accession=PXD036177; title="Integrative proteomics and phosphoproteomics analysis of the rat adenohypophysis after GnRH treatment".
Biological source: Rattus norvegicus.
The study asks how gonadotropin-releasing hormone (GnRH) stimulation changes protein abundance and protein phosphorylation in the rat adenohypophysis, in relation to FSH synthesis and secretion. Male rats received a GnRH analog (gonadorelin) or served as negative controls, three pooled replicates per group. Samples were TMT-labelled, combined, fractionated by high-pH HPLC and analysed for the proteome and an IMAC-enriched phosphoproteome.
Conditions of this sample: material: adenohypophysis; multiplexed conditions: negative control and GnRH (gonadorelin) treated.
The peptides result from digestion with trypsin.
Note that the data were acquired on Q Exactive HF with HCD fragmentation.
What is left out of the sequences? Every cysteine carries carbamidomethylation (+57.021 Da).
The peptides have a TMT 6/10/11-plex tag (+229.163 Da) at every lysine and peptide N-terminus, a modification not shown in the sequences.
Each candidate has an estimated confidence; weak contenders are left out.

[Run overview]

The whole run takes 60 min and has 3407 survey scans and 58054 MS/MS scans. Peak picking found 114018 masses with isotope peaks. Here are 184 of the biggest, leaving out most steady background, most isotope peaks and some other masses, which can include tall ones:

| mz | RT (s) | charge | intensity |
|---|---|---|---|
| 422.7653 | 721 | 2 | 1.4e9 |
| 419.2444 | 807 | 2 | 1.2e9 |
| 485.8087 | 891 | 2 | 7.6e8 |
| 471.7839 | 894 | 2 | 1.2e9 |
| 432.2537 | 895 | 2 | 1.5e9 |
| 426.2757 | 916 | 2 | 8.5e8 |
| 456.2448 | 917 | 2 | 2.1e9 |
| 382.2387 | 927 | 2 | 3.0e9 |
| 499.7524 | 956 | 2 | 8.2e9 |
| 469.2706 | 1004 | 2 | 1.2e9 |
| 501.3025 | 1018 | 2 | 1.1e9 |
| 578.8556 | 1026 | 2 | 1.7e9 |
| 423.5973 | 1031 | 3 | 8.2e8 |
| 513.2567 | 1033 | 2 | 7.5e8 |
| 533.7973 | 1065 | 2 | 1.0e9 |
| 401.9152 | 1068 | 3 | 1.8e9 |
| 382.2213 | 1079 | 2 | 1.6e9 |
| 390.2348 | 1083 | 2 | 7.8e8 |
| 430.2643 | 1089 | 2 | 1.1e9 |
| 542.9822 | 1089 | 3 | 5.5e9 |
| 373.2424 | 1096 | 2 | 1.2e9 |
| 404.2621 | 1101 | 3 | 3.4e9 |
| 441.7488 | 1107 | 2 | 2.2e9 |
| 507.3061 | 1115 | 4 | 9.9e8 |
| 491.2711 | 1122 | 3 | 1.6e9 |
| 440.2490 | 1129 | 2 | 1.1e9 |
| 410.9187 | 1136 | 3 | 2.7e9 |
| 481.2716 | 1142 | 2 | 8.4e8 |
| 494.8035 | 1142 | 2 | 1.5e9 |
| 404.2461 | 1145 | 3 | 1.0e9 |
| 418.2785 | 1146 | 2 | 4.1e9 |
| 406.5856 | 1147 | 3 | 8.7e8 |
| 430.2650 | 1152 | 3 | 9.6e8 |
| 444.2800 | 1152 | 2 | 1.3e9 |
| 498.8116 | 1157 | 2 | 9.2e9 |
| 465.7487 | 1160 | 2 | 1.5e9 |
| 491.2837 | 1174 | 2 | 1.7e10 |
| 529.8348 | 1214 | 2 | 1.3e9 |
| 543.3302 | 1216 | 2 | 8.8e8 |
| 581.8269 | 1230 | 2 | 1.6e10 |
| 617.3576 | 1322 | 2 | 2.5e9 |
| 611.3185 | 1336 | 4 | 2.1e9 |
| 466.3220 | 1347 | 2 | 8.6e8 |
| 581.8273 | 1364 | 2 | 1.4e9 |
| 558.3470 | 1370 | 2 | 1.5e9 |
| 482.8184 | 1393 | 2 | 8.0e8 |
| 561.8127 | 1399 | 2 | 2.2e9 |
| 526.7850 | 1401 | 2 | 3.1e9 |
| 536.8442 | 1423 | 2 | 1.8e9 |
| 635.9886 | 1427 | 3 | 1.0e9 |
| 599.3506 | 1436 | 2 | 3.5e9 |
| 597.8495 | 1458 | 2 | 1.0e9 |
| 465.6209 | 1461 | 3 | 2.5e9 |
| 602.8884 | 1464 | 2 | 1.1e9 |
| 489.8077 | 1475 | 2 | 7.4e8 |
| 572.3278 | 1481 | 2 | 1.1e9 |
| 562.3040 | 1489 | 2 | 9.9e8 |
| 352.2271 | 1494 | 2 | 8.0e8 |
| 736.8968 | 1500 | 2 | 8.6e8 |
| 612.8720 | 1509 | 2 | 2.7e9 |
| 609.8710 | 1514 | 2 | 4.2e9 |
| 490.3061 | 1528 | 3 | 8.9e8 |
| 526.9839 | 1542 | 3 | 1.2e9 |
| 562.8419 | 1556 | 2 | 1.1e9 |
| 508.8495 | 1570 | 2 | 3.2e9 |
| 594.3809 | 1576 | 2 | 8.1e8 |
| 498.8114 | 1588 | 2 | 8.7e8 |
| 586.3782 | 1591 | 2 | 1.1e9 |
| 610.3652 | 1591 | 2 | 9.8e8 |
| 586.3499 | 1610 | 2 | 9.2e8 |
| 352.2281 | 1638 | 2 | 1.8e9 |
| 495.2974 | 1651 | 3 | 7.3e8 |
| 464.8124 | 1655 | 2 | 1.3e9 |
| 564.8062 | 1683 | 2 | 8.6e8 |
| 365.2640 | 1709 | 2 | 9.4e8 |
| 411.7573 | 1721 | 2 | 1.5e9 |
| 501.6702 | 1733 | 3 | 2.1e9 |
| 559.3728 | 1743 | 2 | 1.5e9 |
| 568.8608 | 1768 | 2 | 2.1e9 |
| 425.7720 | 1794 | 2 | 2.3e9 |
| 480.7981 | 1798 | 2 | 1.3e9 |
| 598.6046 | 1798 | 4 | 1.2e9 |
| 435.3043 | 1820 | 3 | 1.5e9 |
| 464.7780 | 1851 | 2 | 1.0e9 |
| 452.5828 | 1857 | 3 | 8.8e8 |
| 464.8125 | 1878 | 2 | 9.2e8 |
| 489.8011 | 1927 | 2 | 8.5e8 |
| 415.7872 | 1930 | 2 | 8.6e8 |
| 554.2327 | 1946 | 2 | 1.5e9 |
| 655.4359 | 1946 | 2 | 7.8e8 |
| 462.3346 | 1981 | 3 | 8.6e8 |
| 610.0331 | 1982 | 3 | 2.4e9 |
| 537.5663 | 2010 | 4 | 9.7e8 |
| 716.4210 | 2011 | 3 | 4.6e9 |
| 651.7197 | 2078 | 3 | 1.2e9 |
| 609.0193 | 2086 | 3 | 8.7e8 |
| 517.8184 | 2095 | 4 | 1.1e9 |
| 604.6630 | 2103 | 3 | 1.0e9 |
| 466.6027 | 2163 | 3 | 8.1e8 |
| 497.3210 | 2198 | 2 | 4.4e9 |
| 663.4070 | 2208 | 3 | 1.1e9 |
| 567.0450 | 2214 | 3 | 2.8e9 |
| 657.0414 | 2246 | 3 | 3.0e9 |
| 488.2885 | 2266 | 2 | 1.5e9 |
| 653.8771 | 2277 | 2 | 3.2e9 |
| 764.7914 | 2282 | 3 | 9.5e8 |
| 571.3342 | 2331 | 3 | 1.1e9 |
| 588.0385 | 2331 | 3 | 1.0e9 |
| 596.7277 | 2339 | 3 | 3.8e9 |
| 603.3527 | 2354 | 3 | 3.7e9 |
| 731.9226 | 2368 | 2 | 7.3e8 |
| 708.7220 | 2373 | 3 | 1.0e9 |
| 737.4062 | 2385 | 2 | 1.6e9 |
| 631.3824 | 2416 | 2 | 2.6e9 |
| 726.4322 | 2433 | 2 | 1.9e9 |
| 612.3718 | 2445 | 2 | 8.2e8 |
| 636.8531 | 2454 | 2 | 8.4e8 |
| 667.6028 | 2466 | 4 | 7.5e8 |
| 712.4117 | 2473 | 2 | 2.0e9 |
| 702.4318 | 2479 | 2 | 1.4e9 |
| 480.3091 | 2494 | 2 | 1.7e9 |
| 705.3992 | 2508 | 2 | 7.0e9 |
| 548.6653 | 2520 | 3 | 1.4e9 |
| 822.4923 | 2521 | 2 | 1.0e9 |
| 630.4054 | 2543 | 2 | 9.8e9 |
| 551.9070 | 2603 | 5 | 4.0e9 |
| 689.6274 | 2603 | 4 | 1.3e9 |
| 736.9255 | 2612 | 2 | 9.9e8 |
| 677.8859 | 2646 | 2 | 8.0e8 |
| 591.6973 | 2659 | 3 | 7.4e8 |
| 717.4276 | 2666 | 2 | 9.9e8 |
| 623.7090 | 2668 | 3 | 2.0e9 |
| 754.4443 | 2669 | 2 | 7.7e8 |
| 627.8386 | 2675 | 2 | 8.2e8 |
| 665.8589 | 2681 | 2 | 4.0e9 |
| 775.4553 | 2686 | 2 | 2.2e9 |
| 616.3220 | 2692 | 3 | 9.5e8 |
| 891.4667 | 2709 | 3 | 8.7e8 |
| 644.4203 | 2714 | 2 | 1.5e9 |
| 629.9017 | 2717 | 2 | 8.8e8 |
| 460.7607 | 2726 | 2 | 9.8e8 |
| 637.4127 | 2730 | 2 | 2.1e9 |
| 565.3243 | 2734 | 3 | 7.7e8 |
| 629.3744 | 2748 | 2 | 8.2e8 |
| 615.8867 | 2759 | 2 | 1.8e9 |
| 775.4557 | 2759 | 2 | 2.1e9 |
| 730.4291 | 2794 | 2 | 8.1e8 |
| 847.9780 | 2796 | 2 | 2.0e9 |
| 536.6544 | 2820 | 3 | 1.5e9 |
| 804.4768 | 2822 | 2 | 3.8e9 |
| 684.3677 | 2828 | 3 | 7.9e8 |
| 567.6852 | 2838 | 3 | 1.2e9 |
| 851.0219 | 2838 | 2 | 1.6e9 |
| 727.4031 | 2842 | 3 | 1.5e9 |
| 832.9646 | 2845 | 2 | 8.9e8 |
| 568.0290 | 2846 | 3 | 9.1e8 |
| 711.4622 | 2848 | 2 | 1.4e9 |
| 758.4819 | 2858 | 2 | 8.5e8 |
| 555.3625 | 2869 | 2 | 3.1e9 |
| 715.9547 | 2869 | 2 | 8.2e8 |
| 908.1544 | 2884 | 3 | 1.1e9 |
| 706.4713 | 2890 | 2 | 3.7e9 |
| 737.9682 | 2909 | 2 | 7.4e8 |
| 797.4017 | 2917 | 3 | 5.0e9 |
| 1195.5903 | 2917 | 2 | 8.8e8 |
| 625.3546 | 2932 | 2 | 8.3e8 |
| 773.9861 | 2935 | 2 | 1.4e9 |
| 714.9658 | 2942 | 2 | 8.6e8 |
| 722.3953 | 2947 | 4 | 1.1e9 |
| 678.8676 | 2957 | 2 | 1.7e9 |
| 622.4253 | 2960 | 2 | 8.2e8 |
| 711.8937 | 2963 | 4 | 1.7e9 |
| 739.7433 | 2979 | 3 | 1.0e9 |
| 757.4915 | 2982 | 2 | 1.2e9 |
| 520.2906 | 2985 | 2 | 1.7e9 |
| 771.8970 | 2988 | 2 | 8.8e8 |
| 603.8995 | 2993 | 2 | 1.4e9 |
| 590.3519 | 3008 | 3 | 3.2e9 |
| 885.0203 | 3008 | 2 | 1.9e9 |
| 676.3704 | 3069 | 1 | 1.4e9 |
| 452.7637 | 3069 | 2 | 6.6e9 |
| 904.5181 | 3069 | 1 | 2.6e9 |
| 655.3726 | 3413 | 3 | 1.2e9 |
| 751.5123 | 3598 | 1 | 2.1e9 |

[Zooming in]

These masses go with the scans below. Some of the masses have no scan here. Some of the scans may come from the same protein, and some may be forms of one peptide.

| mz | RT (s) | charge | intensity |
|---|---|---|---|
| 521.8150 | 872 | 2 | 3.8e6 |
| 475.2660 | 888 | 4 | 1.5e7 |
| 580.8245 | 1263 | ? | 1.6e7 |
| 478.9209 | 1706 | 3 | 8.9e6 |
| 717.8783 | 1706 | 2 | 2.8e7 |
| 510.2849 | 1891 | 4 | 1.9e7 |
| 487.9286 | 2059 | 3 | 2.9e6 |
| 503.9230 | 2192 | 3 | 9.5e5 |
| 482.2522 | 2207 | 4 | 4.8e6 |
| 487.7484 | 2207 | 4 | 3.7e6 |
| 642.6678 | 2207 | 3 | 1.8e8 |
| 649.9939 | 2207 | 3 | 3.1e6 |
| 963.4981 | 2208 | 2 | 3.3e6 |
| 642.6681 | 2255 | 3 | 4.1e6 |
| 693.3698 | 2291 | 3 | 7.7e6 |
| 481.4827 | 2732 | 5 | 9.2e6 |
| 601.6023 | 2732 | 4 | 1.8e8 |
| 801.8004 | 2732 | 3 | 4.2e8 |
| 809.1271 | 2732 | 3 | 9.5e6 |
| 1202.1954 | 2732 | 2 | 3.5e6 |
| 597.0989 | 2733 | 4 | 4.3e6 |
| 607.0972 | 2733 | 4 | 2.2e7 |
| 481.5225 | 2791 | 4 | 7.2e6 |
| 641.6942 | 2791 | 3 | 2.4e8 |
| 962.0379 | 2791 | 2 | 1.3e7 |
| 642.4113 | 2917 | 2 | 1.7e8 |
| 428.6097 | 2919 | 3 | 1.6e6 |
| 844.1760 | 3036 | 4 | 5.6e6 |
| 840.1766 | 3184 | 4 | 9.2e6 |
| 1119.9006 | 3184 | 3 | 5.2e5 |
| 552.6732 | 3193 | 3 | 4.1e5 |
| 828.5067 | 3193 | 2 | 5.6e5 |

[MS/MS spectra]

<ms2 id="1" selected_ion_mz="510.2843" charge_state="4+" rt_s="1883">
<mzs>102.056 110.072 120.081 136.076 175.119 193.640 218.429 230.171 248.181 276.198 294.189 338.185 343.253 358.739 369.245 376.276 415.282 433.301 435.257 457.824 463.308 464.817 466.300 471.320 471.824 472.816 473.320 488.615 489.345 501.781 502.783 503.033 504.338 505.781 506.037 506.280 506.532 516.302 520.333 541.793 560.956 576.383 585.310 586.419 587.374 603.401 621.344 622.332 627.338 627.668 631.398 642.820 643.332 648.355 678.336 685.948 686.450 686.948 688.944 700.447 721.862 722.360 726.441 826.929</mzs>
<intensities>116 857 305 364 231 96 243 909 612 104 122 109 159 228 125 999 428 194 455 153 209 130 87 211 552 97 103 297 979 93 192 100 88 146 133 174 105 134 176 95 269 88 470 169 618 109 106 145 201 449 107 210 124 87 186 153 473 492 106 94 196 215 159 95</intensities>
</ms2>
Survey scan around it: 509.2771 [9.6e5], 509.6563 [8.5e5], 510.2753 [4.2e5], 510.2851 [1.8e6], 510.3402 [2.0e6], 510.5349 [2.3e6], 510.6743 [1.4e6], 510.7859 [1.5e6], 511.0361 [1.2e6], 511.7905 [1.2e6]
Identified fragments: no ion series assigned
Match: unidentified

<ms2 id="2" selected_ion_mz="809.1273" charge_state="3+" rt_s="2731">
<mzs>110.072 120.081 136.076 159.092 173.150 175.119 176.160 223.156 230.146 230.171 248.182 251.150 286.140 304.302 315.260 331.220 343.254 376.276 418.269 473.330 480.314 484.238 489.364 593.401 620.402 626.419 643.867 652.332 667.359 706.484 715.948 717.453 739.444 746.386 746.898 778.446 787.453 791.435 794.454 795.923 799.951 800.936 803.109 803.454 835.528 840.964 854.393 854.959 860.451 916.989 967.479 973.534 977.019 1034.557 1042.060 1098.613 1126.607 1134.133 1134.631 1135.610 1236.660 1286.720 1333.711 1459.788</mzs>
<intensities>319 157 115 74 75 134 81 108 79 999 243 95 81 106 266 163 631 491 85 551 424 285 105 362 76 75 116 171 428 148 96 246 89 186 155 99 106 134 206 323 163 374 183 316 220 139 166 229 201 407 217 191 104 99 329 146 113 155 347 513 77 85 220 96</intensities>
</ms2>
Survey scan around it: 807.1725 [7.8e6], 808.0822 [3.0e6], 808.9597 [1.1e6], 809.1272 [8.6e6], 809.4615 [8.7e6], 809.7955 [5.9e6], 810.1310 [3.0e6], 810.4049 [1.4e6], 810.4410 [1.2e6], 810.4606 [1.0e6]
Identified fragments: no ion series assigned
Match: unknown

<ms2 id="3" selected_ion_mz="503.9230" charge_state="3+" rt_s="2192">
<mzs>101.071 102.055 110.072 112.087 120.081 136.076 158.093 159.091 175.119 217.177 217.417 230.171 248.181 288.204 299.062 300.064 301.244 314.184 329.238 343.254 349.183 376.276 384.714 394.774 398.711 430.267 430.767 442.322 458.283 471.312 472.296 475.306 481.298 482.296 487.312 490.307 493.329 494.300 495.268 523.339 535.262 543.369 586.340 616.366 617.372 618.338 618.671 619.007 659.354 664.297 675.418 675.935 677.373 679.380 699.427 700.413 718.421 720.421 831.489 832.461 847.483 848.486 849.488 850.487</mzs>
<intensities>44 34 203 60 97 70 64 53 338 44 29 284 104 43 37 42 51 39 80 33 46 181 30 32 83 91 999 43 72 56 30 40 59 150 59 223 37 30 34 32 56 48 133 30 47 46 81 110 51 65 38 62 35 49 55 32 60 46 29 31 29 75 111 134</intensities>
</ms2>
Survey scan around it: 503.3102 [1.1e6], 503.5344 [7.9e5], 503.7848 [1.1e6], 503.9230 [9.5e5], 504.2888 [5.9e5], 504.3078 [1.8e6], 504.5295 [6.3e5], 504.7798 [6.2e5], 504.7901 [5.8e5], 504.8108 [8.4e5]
Identified fragments: 101.071 = imm. Q; 102.055 = imm. E; 112.087 = imm. R-NH3; 158.093 = y1-NH3; 159.091 = imm. W; 175.119 = y1; 230.171 = cleaved tag; 301.244 = a1; 329.238 = b1; 349.183 = y3; 458.283 = b2; 535.262 = y4; 586.340 = b3; 699.427 = b4
Match: VEQLM[Oxidation]EWSSR (0.99)
From: Tumor suppressor candidate 3 (Tusc3, A0A0G2KAE2)

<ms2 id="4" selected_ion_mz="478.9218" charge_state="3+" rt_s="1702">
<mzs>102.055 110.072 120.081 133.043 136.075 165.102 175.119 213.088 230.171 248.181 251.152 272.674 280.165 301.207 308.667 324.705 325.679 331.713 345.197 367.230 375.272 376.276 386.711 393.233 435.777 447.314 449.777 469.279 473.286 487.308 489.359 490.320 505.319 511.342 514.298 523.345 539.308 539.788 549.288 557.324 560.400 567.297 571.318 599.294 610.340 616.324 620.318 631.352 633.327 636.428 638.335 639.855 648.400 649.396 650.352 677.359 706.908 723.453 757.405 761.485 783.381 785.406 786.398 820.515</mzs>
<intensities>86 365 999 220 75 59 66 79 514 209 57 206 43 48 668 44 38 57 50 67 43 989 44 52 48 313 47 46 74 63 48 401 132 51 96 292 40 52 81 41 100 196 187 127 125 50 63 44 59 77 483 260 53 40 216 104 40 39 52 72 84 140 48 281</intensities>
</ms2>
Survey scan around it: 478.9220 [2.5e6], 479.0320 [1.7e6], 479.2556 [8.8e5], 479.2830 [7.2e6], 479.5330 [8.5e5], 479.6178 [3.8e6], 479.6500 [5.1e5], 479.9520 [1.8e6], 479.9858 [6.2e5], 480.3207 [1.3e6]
Identified fragments: 120.081 = imm. F; 133.043 = imm. C(cam); 136.075 = imm. Y; 230.171 = cleaved tag; 325.679 = y3^2+; 376.276 = y1; 393.233 = b1; 490.320 = y2; 539.308 = a3; 549.288 = b3-H2O; 567.297 = b3; 610.340 = a4; 633.327 = y3-NH3; 638.335 = b4; 650.352 = y3; 757.405 = a5; 785.406 = b5
Match: YSSAFCNK (0.99)
From: Tumor suppressor candidate 3 (Tusc3, A0A0G2KAE2)

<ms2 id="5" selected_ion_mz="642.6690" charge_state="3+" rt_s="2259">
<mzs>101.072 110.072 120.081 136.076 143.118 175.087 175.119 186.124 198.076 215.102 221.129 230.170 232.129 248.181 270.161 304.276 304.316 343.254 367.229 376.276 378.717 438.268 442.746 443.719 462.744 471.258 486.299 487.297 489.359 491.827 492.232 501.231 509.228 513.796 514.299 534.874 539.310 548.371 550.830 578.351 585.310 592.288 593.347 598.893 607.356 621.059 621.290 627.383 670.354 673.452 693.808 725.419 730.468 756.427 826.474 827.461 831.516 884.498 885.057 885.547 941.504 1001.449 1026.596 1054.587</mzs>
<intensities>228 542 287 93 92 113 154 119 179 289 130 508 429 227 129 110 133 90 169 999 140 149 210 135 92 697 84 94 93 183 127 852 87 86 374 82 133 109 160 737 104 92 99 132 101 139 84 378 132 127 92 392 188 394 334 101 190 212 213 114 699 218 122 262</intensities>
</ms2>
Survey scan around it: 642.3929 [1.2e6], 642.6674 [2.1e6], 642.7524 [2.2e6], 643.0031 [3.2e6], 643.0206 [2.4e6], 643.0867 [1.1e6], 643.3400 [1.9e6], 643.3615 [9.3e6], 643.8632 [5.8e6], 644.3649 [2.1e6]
Identified fragments: 110.072 = imm. H; 120.081 = imm. F; 230.170 = cleaved tag; 270.161 = b3^2+; 376.276 = y1; 438.268 = b2; 443.719 = b6^2+; 492.232 = b7-H2O^2+; 501.231 = b7^2+; 539.310 = b3; 578.351 = y2; 592.288 = b9-H2O^2+; 670.354 = b4; 725.419 = y3; 826.474 = y4; 1001.449 = b7
Match: AHTMTDDVTFW[Oxidation]K (0.90)
From: Clathrin heavy chain 1 (Cltc, P11442)

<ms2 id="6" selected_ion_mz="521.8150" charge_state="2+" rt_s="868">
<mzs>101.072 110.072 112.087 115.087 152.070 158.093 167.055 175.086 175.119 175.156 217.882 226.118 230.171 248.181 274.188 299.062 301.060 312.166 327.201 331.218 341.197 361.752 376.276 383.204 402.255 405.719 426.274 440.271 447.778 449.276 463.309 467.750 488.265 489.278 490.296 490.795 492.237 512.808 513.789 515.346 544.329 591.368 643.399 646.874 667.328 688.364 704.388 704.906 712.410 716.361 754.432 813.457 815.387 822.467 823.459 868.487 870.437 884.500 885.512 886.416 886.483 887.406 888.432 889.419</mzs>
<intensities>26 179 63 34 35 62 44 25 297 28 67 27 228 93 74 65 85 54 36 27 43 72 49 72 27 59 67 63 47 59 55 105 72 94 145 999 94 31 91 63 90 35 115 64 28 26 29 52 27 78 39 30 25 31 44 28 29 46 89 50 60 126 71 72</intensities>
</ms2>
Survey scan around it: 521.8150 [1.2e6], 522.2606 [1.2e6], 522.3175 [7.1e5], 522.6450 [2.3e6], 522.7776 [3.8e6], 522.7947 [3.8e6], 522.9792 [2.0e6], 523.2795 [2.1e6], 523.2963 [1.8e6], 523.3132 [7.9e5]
Identified fragments: 101.072 = imm. Q; 112.087 = imm. R-NH3; 158.093 = y1-NH3; 175.119 = y1; 230.171 = cleaved tag; 331.218 = b1; 383.204 = y3-NH3; 402.255 = b2; 512.808 = prec-H2O^2+; 643.399 = b4; 712.410 = y6
Match: TALQPQR (0.65) / none of these (0.35)
From: Tumor suppressor candidate 3 (Tusc3, A0A0G2KAE2), if the peptide is right

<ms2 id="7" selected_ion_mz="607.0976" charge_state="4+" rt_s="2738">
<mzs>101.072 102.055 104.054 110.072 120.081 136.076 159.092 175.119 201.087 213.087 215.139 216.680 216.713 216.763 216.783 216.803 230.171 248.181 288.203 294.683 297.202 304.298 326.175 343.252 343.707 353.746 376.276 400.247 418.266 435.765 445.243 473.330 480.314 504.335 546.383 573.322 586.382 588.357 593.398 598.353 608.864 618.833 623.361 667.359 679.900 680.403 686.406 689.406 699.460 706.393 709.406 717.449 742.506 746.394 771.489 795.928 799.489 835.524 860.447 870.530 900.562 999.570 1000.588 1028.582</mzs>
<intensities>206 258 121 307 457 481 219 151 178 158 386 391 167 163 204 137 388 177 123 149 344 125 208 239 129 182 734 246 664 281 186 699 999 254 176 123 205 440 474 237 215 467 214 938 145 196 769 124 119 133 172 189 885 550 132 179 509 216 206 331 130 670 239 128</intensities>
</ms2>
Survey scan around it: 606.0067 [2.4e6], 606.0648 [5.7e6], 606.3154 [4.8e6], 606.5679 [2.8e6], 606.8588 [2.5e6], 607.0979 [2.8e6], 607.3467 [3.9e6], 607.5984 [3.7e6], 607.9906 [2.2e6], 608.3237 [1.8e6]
Identified fragments: no ion series assigned
Match: no peptide assigned

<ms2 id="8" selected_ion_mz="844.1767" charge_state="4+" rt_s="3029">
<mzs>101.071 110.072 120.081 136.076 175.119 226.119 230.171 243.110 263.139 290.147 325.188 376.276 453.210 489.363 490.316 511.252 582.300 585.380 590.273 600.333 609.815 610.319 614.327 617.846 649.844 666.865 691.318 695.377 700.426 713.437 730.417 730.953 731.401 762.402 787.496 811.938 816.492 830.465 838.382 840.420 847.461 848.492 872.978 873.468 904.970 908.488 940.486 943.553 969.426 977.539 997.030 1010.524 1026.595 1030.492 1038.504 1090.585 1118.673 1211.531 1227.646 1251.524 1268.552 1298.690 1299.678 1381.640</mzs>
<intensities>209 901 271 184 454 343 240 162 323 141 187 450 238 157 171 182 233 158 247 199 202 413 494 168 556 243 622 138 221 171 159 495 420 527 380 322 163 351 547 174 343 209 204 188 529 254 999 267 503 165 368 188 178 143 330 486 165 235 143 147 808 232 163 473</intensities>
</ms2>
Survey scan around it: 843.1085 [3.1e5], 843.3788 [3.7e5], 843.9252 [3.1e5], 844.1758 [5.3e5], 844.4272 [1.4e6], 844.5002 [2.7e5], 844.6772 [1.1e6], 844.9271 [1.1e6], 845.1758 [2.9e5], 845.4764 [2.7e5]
Identified fragments: 101.071 = imm. Q; 110.072 = imm. H; 120.081 = imm. F; 136.076 = imm. Y; 175.119 = y1; 226.119 = internal PQ; 230.171 = cleaved tag; 243.110 = internal NQ; 290.147 = y2; 325.188 = internal PQV; 453.210 = y3; 511.252 = internal PQVAD; 585.380 = b3; 590.273 = y4; 614.327 = b8^2+; 649.844 = b9^2+; 691.318 = y5; 762.402 = b11^2+; 811.938 = b12^2+; 830.465 = b5; 838.382 = y6; 847.461 = b13^2+; 904.970 = b14^2+; 940.486 = b15^2+; 943.553 = b6; 969.426 = y7; 997.030 = b16^2+; 1026.595 = b7-CH4SO; 1038.504 = y18^2+; 1090.585 = b7; 1211.531 = y9; 1227.646 = b8; 1251.524 = y10-NH3; 1268.552 = y10; 1298.690 = b9; 1381.640 = y11
Match: LLEMNLM[Oxidation]HAPQVADAILGNQMFTHYDR (0.99)
From: Clathrin heavy chain 1 (Cltc, P11442)

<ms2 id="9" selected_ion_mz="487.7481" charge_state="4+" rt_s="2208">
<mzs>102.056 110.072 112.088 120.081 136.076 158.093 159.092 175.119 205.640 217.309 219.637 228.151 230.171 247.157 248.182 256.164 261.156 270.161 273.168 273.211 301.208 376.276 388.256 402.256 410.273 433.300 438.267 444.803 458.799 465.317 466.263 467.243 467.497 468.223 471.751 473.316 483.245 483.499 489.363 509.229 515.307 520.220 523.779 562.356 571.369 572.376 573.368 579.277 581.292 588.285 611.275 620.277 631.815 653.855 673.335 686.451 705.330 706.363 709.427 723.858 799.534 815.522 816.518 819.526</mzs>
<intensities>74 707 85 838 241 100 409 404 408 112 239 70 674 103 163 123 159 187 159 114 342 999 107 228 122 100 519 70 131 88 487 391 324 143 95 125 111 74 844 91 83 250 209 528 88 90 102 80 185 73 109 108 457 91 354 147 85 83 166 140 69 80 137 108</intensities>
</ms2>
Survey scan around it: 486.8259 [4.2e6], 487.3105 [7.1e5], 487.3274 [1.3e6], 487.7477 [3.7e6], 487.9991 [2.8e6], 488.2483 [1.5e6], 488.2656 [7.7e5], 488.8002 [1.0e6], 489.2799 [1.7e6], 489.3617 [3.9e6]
Relative to scan 5, this peptide measures about 21.98 Da heavier. Recurring here: scan 5's b2, b3^2+ and y1.
Identified fragments: 110.072 = imm. H; 120.081 = imm. F; 159.092 = imm. W; 219.637 = b2^2+; 230.171 = cleaved tag; 261.156 = b3-H2O^2+; 270.161 = b3^2+; 273.168 = y2-NH3^2+; 273.211 = a1; 301.208 = b1; 376.276 = y1; 410.273 = a2; 438.267 = b2; 471.751 = prec-CH4SO^4+; 483.245 = prec-H2O^4+; 483.499 = prec-H2O^4+ iso1; 520.220 = b7^2+; 523.779 = y6^2+; 562.356 = y2; 581.292 = y7^2+; 611.275 = b9-H2O^2+; 620.277 = b9^2+; 631.815 = y8^2+; 673.335 = y9-CH4SO^2+; 705.330 = y9^2+; 709.427 = y3
Match: AHTM[Oxidation]TDDVTFWK, carrying a sodium ion in place of a proton (+21.982 Da) at an undetermined site (0.90)
From: Clathrin heavy chain 1 (Cltc, P11442)

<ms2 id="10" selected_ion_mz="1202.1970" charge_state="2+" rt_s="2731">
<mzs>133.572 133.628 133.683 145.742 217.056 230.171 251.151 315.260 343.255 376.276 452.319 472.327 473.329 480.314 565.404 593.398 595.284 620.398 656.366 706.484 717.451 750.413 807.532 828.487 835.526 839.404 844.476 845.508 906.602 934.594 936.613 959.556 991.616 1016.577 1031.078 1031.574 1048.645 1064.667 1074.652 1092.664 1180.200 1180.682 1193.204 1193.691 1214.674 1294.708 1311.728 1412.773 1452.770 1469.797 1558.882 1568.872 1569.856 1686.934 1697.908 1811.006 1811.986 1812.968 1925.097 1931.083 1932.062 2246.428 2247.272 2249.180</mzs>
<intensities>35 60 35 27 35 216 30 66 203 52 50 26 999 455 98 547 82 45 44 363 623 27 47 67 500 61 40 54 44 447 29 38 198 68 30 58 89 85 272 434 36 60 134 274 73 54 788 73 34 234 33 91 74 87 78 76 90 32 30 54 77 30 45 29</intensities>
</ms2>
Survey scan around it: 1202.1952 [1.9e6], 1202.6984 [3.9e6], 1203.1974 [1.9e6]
Identified fragments: 230.171 = cleaved tag; 251.151 = internal HI; 315.260 = a1; 343.255 = b1; 376.276 = y1; 452.319 = a2; 473.329 = y2; 480.314 = b2; 565.404 = a3; 593.398 = b3; 595.284 = internal PPTGNQ; 620.398 = y3; 656.366 = y10^2+; 706.484 = b4; 717.451 = y4; 807.532 = a5; 828.487 = y5-NH3; 835.526 = b5; 845.508 = y5; 906.602 = a6; 934.594 = b6; 959.556 = y6; 991.616 = b7; 1016.577 = y7; 1031.078 = y17^2+; 1031.574 = y17^2+ iso1; 1064.667 = a8; 1074.652 = b8-H2O; 1092.664 = b8; 1193.691 = prec-NH3^2+; 1214.674 = y9; 1294.708 = y10-NH3; 1311.728 = y10; 1412.773 = y11; 1452.770 = y12-NH3; 1469.797 = y12; 1558.882 = b13; 1568.872 = y13; 1686.934 = b14; 1697.908 = y14; 1811.006 = y15
Match: LHIIEVGTPPTGNQPFPK (0.99)
From: Clathrin heavy chain 1 (Cltc, P11442)

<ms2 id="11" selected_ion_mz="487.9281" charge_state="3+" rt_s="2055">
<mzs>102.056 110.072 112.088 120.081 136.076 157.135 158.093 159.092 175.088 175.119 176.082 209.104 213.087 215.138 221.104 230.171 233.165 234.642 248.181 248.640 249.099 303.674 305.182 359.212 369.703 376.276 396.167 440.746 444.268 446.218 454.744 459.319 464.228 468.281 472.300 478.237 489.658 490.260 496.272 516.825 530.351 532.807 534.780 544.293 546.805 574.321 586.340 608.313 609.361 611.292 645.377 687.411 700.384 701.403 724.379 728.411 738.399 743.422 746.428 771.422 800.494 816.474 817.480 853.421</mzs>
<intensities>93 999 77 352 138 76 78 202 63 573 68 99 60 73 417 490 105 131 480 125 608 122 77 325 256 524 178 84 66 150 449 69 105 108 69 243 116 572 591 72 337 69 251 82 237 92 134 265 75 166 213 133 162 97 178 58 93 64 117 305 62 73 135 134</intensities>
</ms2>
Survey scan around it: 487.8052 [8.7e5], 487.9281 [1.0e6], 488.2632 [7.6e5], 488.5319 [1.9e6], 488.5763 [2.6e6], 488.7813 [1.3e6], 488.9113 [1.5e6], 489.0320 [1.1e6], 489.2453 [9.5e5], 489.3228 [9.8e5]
Identified fragments: 102.056 = imm. E; 110.072 = imm. H; 112.088 = imm. R-NH3; 120.081 = imm. F; 158.093 = y1-NH3; 159.092 = imm. W; 175.119 = y1; 230.171 = cleaved tag; 248.640 = b2^2+; 305.182 = b3^2+; 359.212 = b1; 369.703 = b4^2+; 446.218 = y3-H2O; 464.228 = y3; 468.281 = a2; 496.272 = b2; 609.361 = b3; 611.292 = y4; 724.379 = y5; 738.399 = b4; 853.421 = y6
Match: EHLELFW[Oxidation]SR (0.75) / none of these (0.25)
From: Clathrin heavy chain 1 (Cltc, P11442), if the peptide is right

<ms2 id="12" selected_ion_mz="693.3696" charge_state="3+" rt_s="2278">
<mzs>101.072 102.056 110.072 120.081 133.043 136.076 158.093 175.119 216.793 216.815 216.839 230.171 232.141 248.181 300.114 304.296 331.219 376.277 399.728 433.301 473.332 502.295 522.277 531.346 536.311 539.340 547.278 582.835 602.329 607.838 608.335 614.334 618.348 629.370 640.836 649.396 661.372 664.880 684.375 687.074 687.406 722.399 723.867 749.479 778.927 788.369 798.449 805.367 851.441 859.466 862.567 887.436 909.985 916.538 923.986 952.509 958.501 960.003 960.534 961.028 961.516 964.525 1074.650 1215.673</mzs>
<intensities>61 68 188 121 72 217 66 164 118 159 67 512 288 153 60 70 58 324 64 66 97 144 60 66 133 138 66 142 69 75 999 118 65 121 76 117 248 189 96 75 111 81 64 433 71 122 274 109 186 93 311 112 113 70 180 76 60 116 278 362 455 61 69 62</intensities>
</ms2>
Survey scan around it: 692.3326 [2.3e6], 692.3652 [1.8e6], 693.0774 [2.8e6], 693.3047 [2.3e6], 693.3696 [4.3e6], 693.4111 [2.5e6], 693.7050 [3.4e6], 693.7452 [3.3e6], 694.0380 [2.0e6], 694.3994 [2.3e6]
Identified fragments: 101.072 = imm. Q; 102.056 = imm. E; 133.043 = imm. C(cam); 136.076 = imm. Y; 158.093 = y1-NH3; 175.119 = y1; 230.171 = cleaved tag; 232.141 = y2; 399.728 = y7^2+; 522.277 = b2; 602.329 = y5; 614.334 = y10^2+; 640.836 = b8^2+; 684.375 = y6-NH3; 722.399 = b4; 778.927 = y13^2+; 798.449 = y7; 851.441 = b5; 859.466 = b12^2+; 923.986 = b13^2+; 952.509 = b14^2+; 964.525 = b6
Match: YESLELCRPVLQQ[Deamidated]GR (0.95) / YESLELCRPVLQ[Deamidated]QGR (0.05)
From: Clathrin heavy chain 1 (Cltc, P11442)

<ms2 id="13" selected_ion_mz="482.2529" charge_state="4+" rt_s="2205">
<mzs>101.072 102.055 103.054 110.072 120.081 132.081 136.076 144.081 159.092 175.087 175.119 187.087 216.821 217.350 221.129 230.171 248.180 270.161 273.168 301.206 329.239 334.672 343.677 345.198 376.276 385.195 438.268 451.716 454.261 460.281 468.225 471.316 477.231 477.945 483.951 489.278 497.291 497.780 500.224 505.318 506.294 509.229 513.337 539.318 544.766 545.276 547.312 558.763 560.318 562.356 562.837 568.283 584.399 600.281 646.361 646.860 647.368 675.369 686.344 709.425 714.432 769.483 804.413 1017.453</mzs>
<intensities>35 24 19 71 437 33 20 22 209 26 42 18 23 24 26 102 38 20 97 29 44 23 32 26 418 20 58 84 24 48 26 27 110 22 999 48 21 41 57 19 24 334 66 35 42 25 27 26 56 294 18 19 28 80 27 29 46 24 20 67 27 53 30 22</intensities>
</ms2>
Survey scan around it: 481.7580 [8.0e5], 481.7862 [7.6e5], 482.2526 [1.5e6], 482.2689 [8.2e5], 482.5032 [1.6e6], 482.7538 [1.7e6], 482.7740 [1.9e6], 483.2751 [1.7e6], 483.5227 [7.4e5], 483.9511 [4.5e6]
The same neutral mass as scan 5, at another charge. A modification may sit on another residue here, which would move the fragments between the two sites. The peaks in common include scan 5's b2, b3, b3^2+ and y1.
Identified fragments: 110.072 = imm. H; 120.081 = imm. F; 159.092 = imm. W; 230.171 = cleaved tag; 270.161 = b3^2+; 273.168 = y2-NH3^2+; 301.206 = b1; 334.672 = b4-H2O^2+; 343.677 = b4^2+; 376.276 = y1; 385.195 = b5-H2O^2+; 438.268 = b2; 451.716 = b6^2+; 500.224 = b7-H2O^2+; 509.229 = b7^2+; 539.318 = b3; 558.763 = b8^2+; 562.356 = y2; 600.281 = b9-H2O^2+; 686.344 = b4; 709.425 = y3; 1017.453 = b7
Match: AHTM[Oxidation]TDDVTFWK (0.99)
From: Clathrin heavy chain 1 (Cltc, P11442)

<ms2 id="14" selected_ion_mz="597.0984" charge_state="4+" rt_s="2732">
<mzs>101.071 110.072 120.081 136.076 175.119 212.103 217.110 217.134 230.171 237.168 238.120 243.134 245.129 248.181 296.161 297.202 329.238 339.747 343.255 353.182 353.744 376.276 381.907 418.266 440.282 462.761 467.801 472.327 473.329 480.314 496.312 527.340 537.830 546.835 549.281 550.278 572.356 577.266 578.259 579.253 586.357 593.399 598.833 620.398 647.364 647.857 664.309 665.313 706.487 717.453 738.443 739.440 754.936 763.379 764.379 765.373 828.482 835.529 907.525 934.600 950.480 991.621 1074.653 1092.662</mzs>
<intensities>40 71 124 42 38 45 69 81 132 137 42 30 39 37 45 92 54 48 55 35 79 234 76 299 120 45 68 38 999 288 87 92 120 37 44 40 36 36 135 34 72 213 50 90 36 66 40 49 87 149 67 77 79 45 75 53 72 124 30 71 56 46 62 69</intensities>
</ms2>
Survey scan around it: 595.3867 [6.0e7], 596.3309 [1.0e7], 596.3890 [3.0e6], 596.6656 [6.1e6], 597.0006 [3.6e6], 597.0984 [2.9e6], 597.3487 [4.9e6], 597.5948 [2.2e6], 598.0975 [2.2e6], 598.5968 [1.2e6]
Identified fragments: no ion series assigned
Match: no reliable match

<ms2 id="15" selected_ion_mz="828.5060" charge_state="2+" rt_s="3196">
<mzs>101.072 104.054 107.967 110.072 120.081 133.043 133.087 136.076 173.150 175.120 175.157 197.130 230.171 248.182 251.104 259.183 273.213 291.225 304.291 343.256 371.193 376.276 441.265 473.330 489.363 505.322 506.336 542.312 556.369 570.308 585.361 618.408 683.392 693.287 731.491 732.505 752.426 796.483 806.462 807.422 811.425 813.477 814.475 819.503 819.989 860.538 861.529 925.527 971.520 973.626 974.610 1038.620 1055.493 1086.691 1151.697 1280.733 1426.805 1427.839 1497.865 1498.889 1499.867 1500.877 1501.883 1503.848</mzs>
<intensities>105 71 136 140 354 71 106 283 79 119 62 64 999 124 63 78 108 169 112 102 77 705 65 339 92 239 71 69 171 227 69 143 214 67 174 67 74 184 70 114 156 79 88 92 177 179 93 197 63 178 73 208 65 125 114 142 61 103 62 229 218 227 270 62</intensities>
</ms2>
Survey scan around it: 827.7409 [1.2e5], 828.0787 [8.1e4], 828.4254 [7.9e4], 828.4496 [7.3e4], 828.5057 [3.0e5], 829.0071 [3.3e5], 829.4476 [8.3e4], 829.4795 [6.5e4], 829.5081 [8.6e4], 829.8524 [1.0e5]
Identified fragments: 230.171 = cleaved tag; 376.276 = y1; 441.265 = b2; 505.322 = y2; 542.312 = a3; 570.308 = b3; 618.408 = y3; 683.392 = b4; 731.491 = y4; 796.483 = b5; 819.503 = prec-H2O^2+; 819.989 = prec-NH3^2+; 860.538 = y5; 925.527 = b6; 973.626 = y6; 1038.620 = b7; 1086.691 = y7; 1151.697 = b8; 1280.733 = b9
Match: PNELIELLEK (0.99)
From: Clathrin heavy chain 1 (Cltc, P11442)

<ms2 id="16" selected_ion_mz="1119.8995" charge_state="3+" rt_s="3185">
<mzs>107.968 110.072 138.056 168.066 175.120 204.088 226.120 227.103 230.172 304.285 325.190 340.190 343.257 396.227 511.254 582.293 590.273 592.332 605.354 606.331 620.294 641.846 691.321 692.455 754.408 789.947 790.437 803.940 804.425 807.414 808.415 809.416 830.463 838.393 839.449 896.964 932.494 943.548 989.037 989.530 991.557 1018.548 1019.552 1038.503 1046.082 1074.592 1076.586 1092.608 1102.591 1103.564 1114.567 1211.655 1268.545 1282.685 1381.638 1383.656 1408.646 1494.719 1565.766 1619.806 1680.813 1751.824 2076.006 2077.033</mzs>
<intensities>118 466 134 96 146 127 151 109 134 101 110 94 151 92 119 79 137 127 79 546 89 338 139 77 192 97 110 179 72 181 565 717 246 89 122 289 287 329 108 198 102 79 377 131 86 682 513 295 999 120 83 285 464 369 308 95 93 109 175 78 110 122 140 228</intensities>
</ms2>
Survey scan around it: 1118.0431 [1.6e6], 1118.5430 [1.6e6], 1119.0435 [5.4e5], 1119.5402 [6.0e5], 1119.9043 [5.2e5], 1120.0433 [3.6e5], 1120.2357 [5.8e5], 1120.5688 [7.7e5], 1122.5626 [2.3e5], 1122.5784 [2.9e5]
Compared with scan 8, this peptide measures about 16.00 Da lighter. Shared peaks include that scan's b6, y1, y4, y5, y6, y10, y11 and y18^2+. Shifted by that mass, divided by the ion's charge: scan 8's b7 to 1074.592, b8 to 1211.655, b8^2+ to 606.331, b9 to 1282.685, b9^2+ to 641.846.
Identified fragments: 110.072 = imm. H; 175.120 = y1; 226.120 = internal PQ; 230.172 = cleaved tag; 325.190 = internal PQV; 343.257 = b1; 396.227 = internal APQV; 511.254 = internal PQVAD; 582.293 = internal PQVADA; 590.273 = y4; 606.331 = b8^2+; 641.846 = b9^2+; 691.321 = y5; 754.408 = b11^2+; 803.940 = b12^2+; 830.463 = b5; 838.393 = y6; 839.449 = b13^2+; 896.964 = b14^2+; 932.494 = b15^2+; 943.548 = b6; 989.037 = b16^2+; 1038.503 = y18^2+; 1074.592 = b7; 1211.655 = b8; 1268.545 = y10; 1282.685 = b9; 1381.638 = y11; 1494.719 = y12; 1565.766 = y13; 1680.813 = y14; 1751.824 = y15; 2076.006 = y18
Match: LLEMNLMHAPQVADAILGNQMFTHYDR (0.99)
From: Clathrin heavy chain 1 (Cltc, P11442)

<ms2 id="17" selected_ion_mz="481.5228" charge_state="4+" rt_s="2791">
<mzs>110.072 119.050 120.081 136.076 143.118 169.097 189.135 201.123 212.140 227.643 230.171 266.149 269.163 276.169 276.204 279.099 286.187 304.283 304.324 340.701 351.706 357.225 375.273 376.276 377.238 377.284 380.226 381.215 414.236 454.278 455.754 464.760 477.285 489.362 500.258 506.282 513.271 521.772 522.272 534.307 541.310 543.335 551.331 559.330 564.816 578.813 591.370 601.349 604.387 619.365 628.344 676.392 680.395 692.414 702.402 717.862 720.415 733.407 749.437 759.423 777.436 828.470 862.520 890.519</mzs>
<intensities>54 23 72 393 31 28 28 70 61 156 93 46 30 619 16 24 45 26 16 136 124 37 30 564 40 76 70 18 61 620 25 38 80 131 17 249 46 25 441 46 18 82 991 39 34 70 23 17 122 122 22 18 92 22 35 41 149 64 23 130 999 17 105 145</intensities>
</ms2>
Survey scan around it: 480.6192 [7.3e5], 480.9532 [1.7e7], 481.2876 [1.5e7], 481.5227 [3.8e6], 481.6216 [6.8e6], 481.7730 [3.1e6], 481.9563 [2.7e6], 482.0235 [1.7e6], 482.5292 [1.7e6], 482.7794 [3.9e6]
Identified fragments: 110.072 = imm. H; 120.081 = imm. F; 136.076 = imm. Y; 230.171 = cleaved tag; 340.701 = b4^2+; 376.276 = y1; 414.236 = b5^2+; 455.754 = b6-H2O^2+; 464.760 = b6^2+; 489.362 = y2; 513.271 = b7-H2O^2+; 522.272 = b7^2+; 543.335 = b3; 578.813 = b8^2+; 604.387 = y3; 680.395 = b4; 717.862 = b10^2+; 749.437 = y4-H2O; 862.520 = y5-H2O
Match: ALEHFTDLYDIK (0.99)
From: Clathrin heavy chain 1 (Cltc, P11442)

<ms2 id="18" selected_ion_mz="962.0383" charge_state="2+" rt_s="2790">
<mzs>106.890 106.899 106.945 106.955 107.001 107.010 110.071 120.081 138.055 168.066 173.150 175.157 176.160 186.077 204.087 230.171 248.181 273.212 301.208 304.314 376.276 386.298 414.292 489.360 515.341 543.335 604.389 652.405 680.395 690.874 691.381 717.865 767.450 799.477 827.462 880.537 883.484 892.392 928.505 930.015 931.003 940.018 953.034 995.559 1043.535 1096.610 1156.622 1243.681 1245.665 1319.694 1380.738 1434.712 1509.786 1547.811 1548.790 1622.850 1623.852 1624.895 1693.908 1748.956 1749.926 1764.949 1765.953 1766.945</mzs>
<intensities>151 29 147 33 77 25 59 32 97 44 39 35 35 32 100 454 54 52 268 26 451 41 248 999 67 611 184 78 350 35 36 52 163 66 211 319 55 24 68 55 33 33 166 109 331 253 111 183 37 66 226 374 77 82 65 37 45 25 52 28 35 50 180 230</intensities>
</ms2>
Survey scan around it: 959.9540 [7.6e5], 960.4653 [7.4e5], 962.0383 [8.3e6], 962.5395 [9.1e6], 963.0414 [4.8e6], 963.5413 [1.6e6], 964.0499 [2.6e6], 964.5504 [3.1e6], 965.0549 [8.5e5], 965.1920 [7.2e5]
Same neutral mass as scan 17, in a different charge state and at about the same time. Recurring here: scan 17's b3, b4, b10^2+, y1, y2 and y3.
Identified fragments: 110.071 = imm. H; 120.081 = imm. F; 230.171 = cleaved tag; 273.212 = a1; 301.208 = b1; 376.276 = y1; 386.298 = a2; 414.292 = b2; 489.360 = y2; 515.341 = a3; 543.335 = b3; 604.389 = y3; 680.395 = b4; 690.874 = y9^2+; 691.381 = y9^2+ iso1; 717.865 = b10^2+; 767.450 = y4; 827.462 = b5; 880.537 = y5; 928.505 = b6; 953.034 = prec-H2O^2+; 995.559 = y6; 1043.535 = b7; 1096.610 = y7; 1156.622 = b8; 1243.681 = y8; 1319.694 = b9; 1380.738 = y9; 1434.712 = b10; 1509.786 = y10; 1547.811 = b11; 1622.850 = y11; 1623.852 = y11 iso1
Match: ALEHFTDLYDIK (0.99)
From: Clathrin heavy chain 1 (Cltc, P11442)

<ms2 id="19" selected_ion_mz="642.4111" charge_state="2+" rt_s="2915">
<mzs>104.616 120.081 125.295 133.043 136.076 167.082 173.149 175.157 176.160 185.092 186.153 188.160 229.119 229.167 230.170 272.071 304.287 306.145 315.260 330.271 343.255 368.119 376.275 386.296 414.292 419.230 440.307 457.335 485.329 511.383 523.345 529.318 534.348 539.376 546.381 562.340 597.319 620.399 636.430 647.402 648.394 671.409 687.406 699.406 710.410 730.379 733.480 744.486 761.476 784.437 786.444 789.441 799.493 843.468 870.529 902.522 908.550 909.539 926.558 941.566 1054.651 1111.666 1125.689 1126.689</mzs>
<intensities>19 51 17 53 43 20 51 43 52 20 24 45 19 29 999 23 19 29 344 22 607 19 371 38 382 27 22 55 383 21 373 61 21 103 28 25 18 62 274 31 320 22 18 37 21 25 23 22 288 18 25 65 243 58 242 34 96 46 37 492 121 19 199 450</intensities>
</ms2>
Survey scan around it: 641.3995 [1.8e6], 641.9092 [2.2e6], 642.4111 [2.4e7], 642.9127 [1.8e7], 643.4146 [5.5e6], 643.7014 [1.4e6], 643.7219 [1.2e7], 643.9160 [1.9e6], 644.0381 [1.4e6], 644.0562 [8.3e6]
Identified fragments: 120.081 = imm. F; 136.076 = imm. Y; 230.170 = cleaved tag; 306.145 = internal AAY; 315.260 = a1; 343.255 = b1; 376.275 = y1; 386.296 = a2; 414.292 = b2; 419.230 = internal AAYL; 457.335 = a3; 485.329 = b3; 523.345 = y2; 620.399 = a4; 636.430 = y3; 648.394 = b4; 733.480 = a5; 761.476 = b5; 799.493 = y4; 870.529 = y5; 908.550 = b6; 941.566 = y6
Match: IAAYLFK (0.99)
From: Clathrin heavy chain 1 (Cltc, P11442)

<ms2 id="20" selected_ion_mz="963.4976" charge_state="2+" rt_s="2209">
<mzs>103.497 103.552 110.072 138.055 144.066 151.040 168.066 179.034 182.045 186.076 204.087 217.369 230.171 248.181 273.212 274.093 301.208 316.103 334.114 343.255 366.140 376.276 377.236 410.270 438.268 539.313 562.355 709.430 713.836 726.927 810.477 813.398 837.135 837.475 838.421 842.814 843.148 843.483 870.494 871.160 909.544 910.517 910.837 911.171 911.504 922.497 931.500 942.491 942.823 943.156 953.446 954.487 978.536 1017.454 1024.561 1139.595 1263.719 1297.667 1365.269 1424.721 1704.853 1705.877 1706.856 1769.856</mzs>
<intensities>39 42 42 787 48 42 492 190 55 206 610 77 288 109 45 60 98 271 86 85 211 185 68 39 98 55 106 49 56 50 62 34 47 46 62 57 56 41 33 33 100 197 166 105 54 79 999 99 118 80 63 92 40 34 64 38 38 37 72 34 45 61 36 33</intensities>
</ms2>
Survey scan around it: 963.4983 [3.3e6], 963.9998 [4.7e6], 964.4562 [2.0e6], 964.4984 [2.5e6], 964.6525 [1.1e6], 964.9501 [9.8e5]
The same neutral mass as scan 13, at another charge and at about the same time. The peaks in common include scan 13's b1, b2, b3, b7, y1, y2 and y3.
Identified fragments: 110.072 = imm. H; 230.171 = cleaved tag; 273.212 = a1; 301.208 = b1; 376.276 = y1; 410.270 = a2; 438.268 = b2; 539.313 = b3; 562.355 = y2; 709.430 = y3; 810.477 = y4; 813.398 = y11^2+; 909.544 = y5; 931.500 = prec-CH4SO^2+; 954.487 = prec-H2O^2+; 1017.454 = b7; 1024.561 = y6; 1139.595 = y7; 1424.721 = y10-CH4SO
Match: AHTM[Oxidation]TDDVTFWK (0.90)
From: Clathrin heavy chain 1 (Cltc, P11442)

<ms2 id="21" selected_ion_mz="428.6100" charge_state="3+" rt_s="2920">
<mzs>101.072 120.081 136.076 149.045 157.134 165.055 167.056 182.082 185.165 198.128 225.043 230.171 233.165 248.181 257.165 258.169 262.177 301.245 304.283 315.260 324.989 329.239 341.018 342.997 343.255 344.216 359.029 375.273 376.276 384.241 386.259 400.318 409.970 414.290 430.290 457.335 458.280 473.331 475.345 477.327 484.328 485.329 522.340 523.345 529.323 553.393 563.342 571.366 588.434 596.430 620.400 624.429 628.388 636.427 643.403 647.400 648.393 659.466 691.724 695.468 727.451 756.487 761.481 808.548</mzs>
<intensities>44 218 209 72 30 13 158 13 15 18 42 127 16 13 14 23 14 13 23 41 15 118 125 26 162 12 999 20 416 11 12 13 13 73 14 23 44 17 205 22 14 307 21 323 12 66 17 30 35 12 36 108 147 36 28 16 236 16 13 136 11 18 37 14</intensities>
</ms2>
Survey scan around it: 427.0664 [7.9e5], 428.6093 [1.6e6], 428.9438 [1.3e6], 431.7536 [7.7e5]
Same neutral mass as scan 19, in a different charge state and at about the same time. Recurring here: scan 19's b1, b2, b3, b4, b5, y1, y2 and y3.
Identified fragments: 120.081 = imm. F; 136.076 = imm. Y; 230.171 = cleaved tag; 262.177 = y2^2+; 315.260 = a1; 343.255 = b1; 376.276 = y1; 414.290 = b2; 457.335 = a3; 485.329 = b3; 523.345 = y2; 620.400 = a4; 636.427 = y3; 648.393 = b4; 761.481 = b5
Match: IAAYLFK (0.99)
From: Clathrin heavy chain 1 (Cltc, P11442)

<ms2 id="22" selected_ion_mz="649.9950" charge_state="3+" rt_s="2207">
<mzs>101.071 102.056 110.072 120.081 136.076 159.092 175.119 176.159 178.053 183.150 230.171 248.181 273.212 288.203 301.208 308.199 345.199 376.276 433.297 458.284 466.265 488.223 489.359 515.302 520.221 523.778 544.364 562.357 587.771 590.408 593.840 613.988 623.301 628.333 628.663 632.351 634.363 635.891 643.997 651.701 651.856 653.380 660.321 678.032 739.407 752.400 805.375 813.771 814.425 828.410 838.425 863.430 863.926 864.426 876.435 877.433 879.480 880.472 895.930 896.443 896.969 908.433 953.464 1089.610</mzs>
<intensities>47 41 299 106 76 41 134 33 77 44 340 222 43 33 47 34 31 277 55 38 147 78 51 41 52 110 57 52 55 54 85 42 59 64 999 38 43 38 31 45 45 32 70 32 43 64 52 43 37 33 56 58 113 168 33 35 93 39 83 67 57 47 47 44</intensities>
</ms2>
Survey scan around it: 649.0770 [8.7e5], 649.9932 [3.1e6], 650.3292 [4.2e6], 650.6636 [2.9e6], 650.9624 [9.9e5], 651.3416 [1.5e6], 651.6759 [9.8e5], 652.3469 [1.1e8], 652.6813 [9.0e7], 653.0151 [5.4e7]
Identified fragments: 110.072 = imm. H; 120.081 = imm. F; 159.092 = imm. W; 230.171 = cleaved tag; 273.212 = a1; 301.208 = b1; 376.276 = y1; 520.221 = b7^2+; 523.778 = y6^2+; 562.357 = y2; 623.301 = y8-NH3^2+; 628.663 = prec-CH4SO^3+; 643.997 = prec-H2O^3+; 838.425 = b6-CH4SO
Match: AHTM[Oxidation]TDDVTFWK + a sodium ion in place of a proton (+21.982 Da) (site open) (0.40) / none of these (0.60)
From: Clathrin heavy chain 1 (Cltc, P11442), if the peptide is right

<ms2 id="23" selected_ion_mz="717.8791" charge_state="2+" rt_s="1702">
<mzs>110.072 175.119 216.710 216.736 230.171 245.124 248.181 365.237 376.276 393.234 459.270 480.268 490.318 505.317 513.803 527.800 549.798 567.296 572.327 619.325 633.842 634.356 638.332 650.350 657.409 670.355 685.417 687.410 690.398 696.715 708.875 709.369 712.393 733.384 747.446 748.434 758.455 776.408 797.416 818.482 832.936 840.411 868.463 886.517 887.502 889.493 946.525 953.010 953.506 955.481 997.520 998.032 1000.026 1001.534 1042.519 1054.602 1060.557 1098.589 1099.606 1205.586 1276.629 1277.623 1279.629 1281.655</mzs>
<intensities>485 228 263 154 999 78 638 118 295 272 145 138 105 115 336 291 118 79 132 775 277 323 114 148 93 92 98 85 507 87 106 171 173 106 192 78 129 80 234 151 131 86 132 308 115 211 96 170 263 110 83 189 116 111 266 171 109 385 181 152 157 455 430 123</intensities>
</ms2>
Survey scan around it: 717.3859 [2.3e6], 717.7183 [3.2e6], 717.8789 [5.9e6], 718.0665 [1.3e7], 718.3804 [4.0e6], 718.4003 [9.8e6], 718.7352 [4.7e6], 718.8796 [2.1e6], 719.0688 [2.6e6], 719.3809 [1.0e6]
Same neutral mass as scan 4, in a different charge state and at about the same time. The peaks in common include that scan's b1, b3, b4, y1, y2 and y3.
Identified fragments: 230.171 = cleaved tag; 365.237 = a1; 376.276 = y1; 393.234 = b1; 480.268 = b2; 490.318 = y2; 567.296 = b3; 638.332 = b4; 650.350 = y3; 708.875 = prec-H2O^2+; 709.369 = prec-NH3^2+; 797.416 = y4; 868.463 = y5; 955.481 = y6; 1042.519 = y7
Match: YSSAFCNK (0.99)
From: Tumor suppressor candidate 3 (Tusc3, A0A0G2KAE2)

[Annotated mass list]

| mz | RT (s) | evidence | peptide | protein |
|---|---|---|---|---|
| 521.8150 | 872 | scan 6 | TALQPQR (uncertain) | Tusc3, if the peptide is right |
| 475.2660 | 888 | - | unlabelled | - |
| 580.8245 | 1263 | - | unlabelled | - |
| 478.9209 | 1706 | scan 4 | YSSAFCNK | Tusc3 |
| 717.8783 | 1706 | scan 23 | YSSAFCNK | Tusc3 |
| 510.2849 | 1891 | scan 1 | unlabelled | - |
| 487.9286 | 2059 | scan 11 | EHLELFW[Oxidation]SR (uncertain) | Cltc, if the peptide is right |
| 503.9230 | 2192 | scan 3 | VEQLM[Oxidation]EWSSR | Tusc3 |
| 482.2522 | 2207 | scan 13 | AHTM[Oxidation]TDDVTFWK | Cltc |
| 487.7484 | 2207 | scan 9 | AHTM[Oxidation]TDDVTFWK and a sodium ion in place of a proton (+21.982 Da), position not fixed by the fragments | Cltc |
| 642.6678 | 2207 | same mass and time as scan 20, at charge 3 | AHTM[Oxidation]TDDVTFWK | Cltc |
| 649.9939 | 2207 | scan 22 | AHTM[Oxidation]TDDVTFWK with a sodium ion in place of a proton (+21.982 Da); the site is not settled (only a guess) | Cltc, if the peptide is right |
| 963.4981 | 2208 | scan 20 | AHTM[Oxidation]TDDVTFWK | Cltc |
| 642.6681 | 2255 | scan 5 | AHTMTDDVTFW[Oxidation]K | Cltc |
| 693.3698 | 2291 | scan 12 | YESLELCRPVLQQ[Deamidated]GR (site uncertain) | Cltc |
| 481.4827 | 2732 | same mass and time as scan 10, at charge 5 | LHIIEVGTPPTGNQPFPK | Cltc |
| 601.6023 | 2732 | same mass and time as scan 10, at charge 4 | LHIIEVGTPPTGNQPFPK | Cltc |
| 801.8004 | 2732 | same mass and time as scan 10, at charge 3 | LHIIEVGTPPTGNQPFPK | Cltc |
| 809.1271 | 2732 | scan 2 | unlabelled | - |
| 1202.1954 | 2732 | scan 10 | LHIIEVGTPPTGNQPFPK | Cltc |
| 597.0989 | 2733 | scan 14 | unlabelled | - |
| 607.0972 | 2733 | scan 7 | unlabelled | - |
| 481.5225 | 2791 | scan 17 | ALEHFTDLYDIK | Cltc |
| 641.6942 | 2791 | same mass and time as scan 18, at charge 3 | ALEHFTDLYDIK | Cltc |
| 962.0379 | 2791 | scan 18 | ALEHFTDLYDIK | Cltc |
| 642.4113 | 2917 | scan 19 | IAAYLFK | Cltc |
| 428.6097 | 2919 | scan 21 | IAAYLFK | Cltc |
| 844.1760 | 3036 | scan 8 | LLEMNLM[Oxidation]HAPQVADAILGNQMFTHYDR | Cltc |
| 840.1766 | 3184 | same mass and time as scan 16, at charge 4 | LLEMNLMHAPQVADAILGNQMFTHYDR | Cltc |
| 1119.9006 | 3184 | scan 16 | LLEMNLMHAPQVADAILGNQMFTHYDR | Cltc |
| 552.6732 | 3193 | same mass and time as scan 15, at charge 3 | PNELIELLEK | Cltc |
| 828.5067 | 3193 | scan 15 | PNELIELLEK | Cltc |

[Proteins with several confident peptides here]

- Scans 3, 4 and 23: 2 peptides of Tumor suppressor candidate 3 (Tusc3, A0A0G2KAE2). These scans cover residues 53-62 and 118-125 of its 348 residues. Scan 6 may belong here too.
- Scans 5, 8, 9, 10, 12, 13, 15, 16, 17, 18, 19, 20 and 21: 7 peptides of Clathrin heavy chain 1 (Cltc, P11442). These scans cover residues 101-112, 228-245, 430-444, 584-610, 626-637, 1001-1010 and 1510-1516 of its 1675 residues. Scans 11 and 22 may belong here too.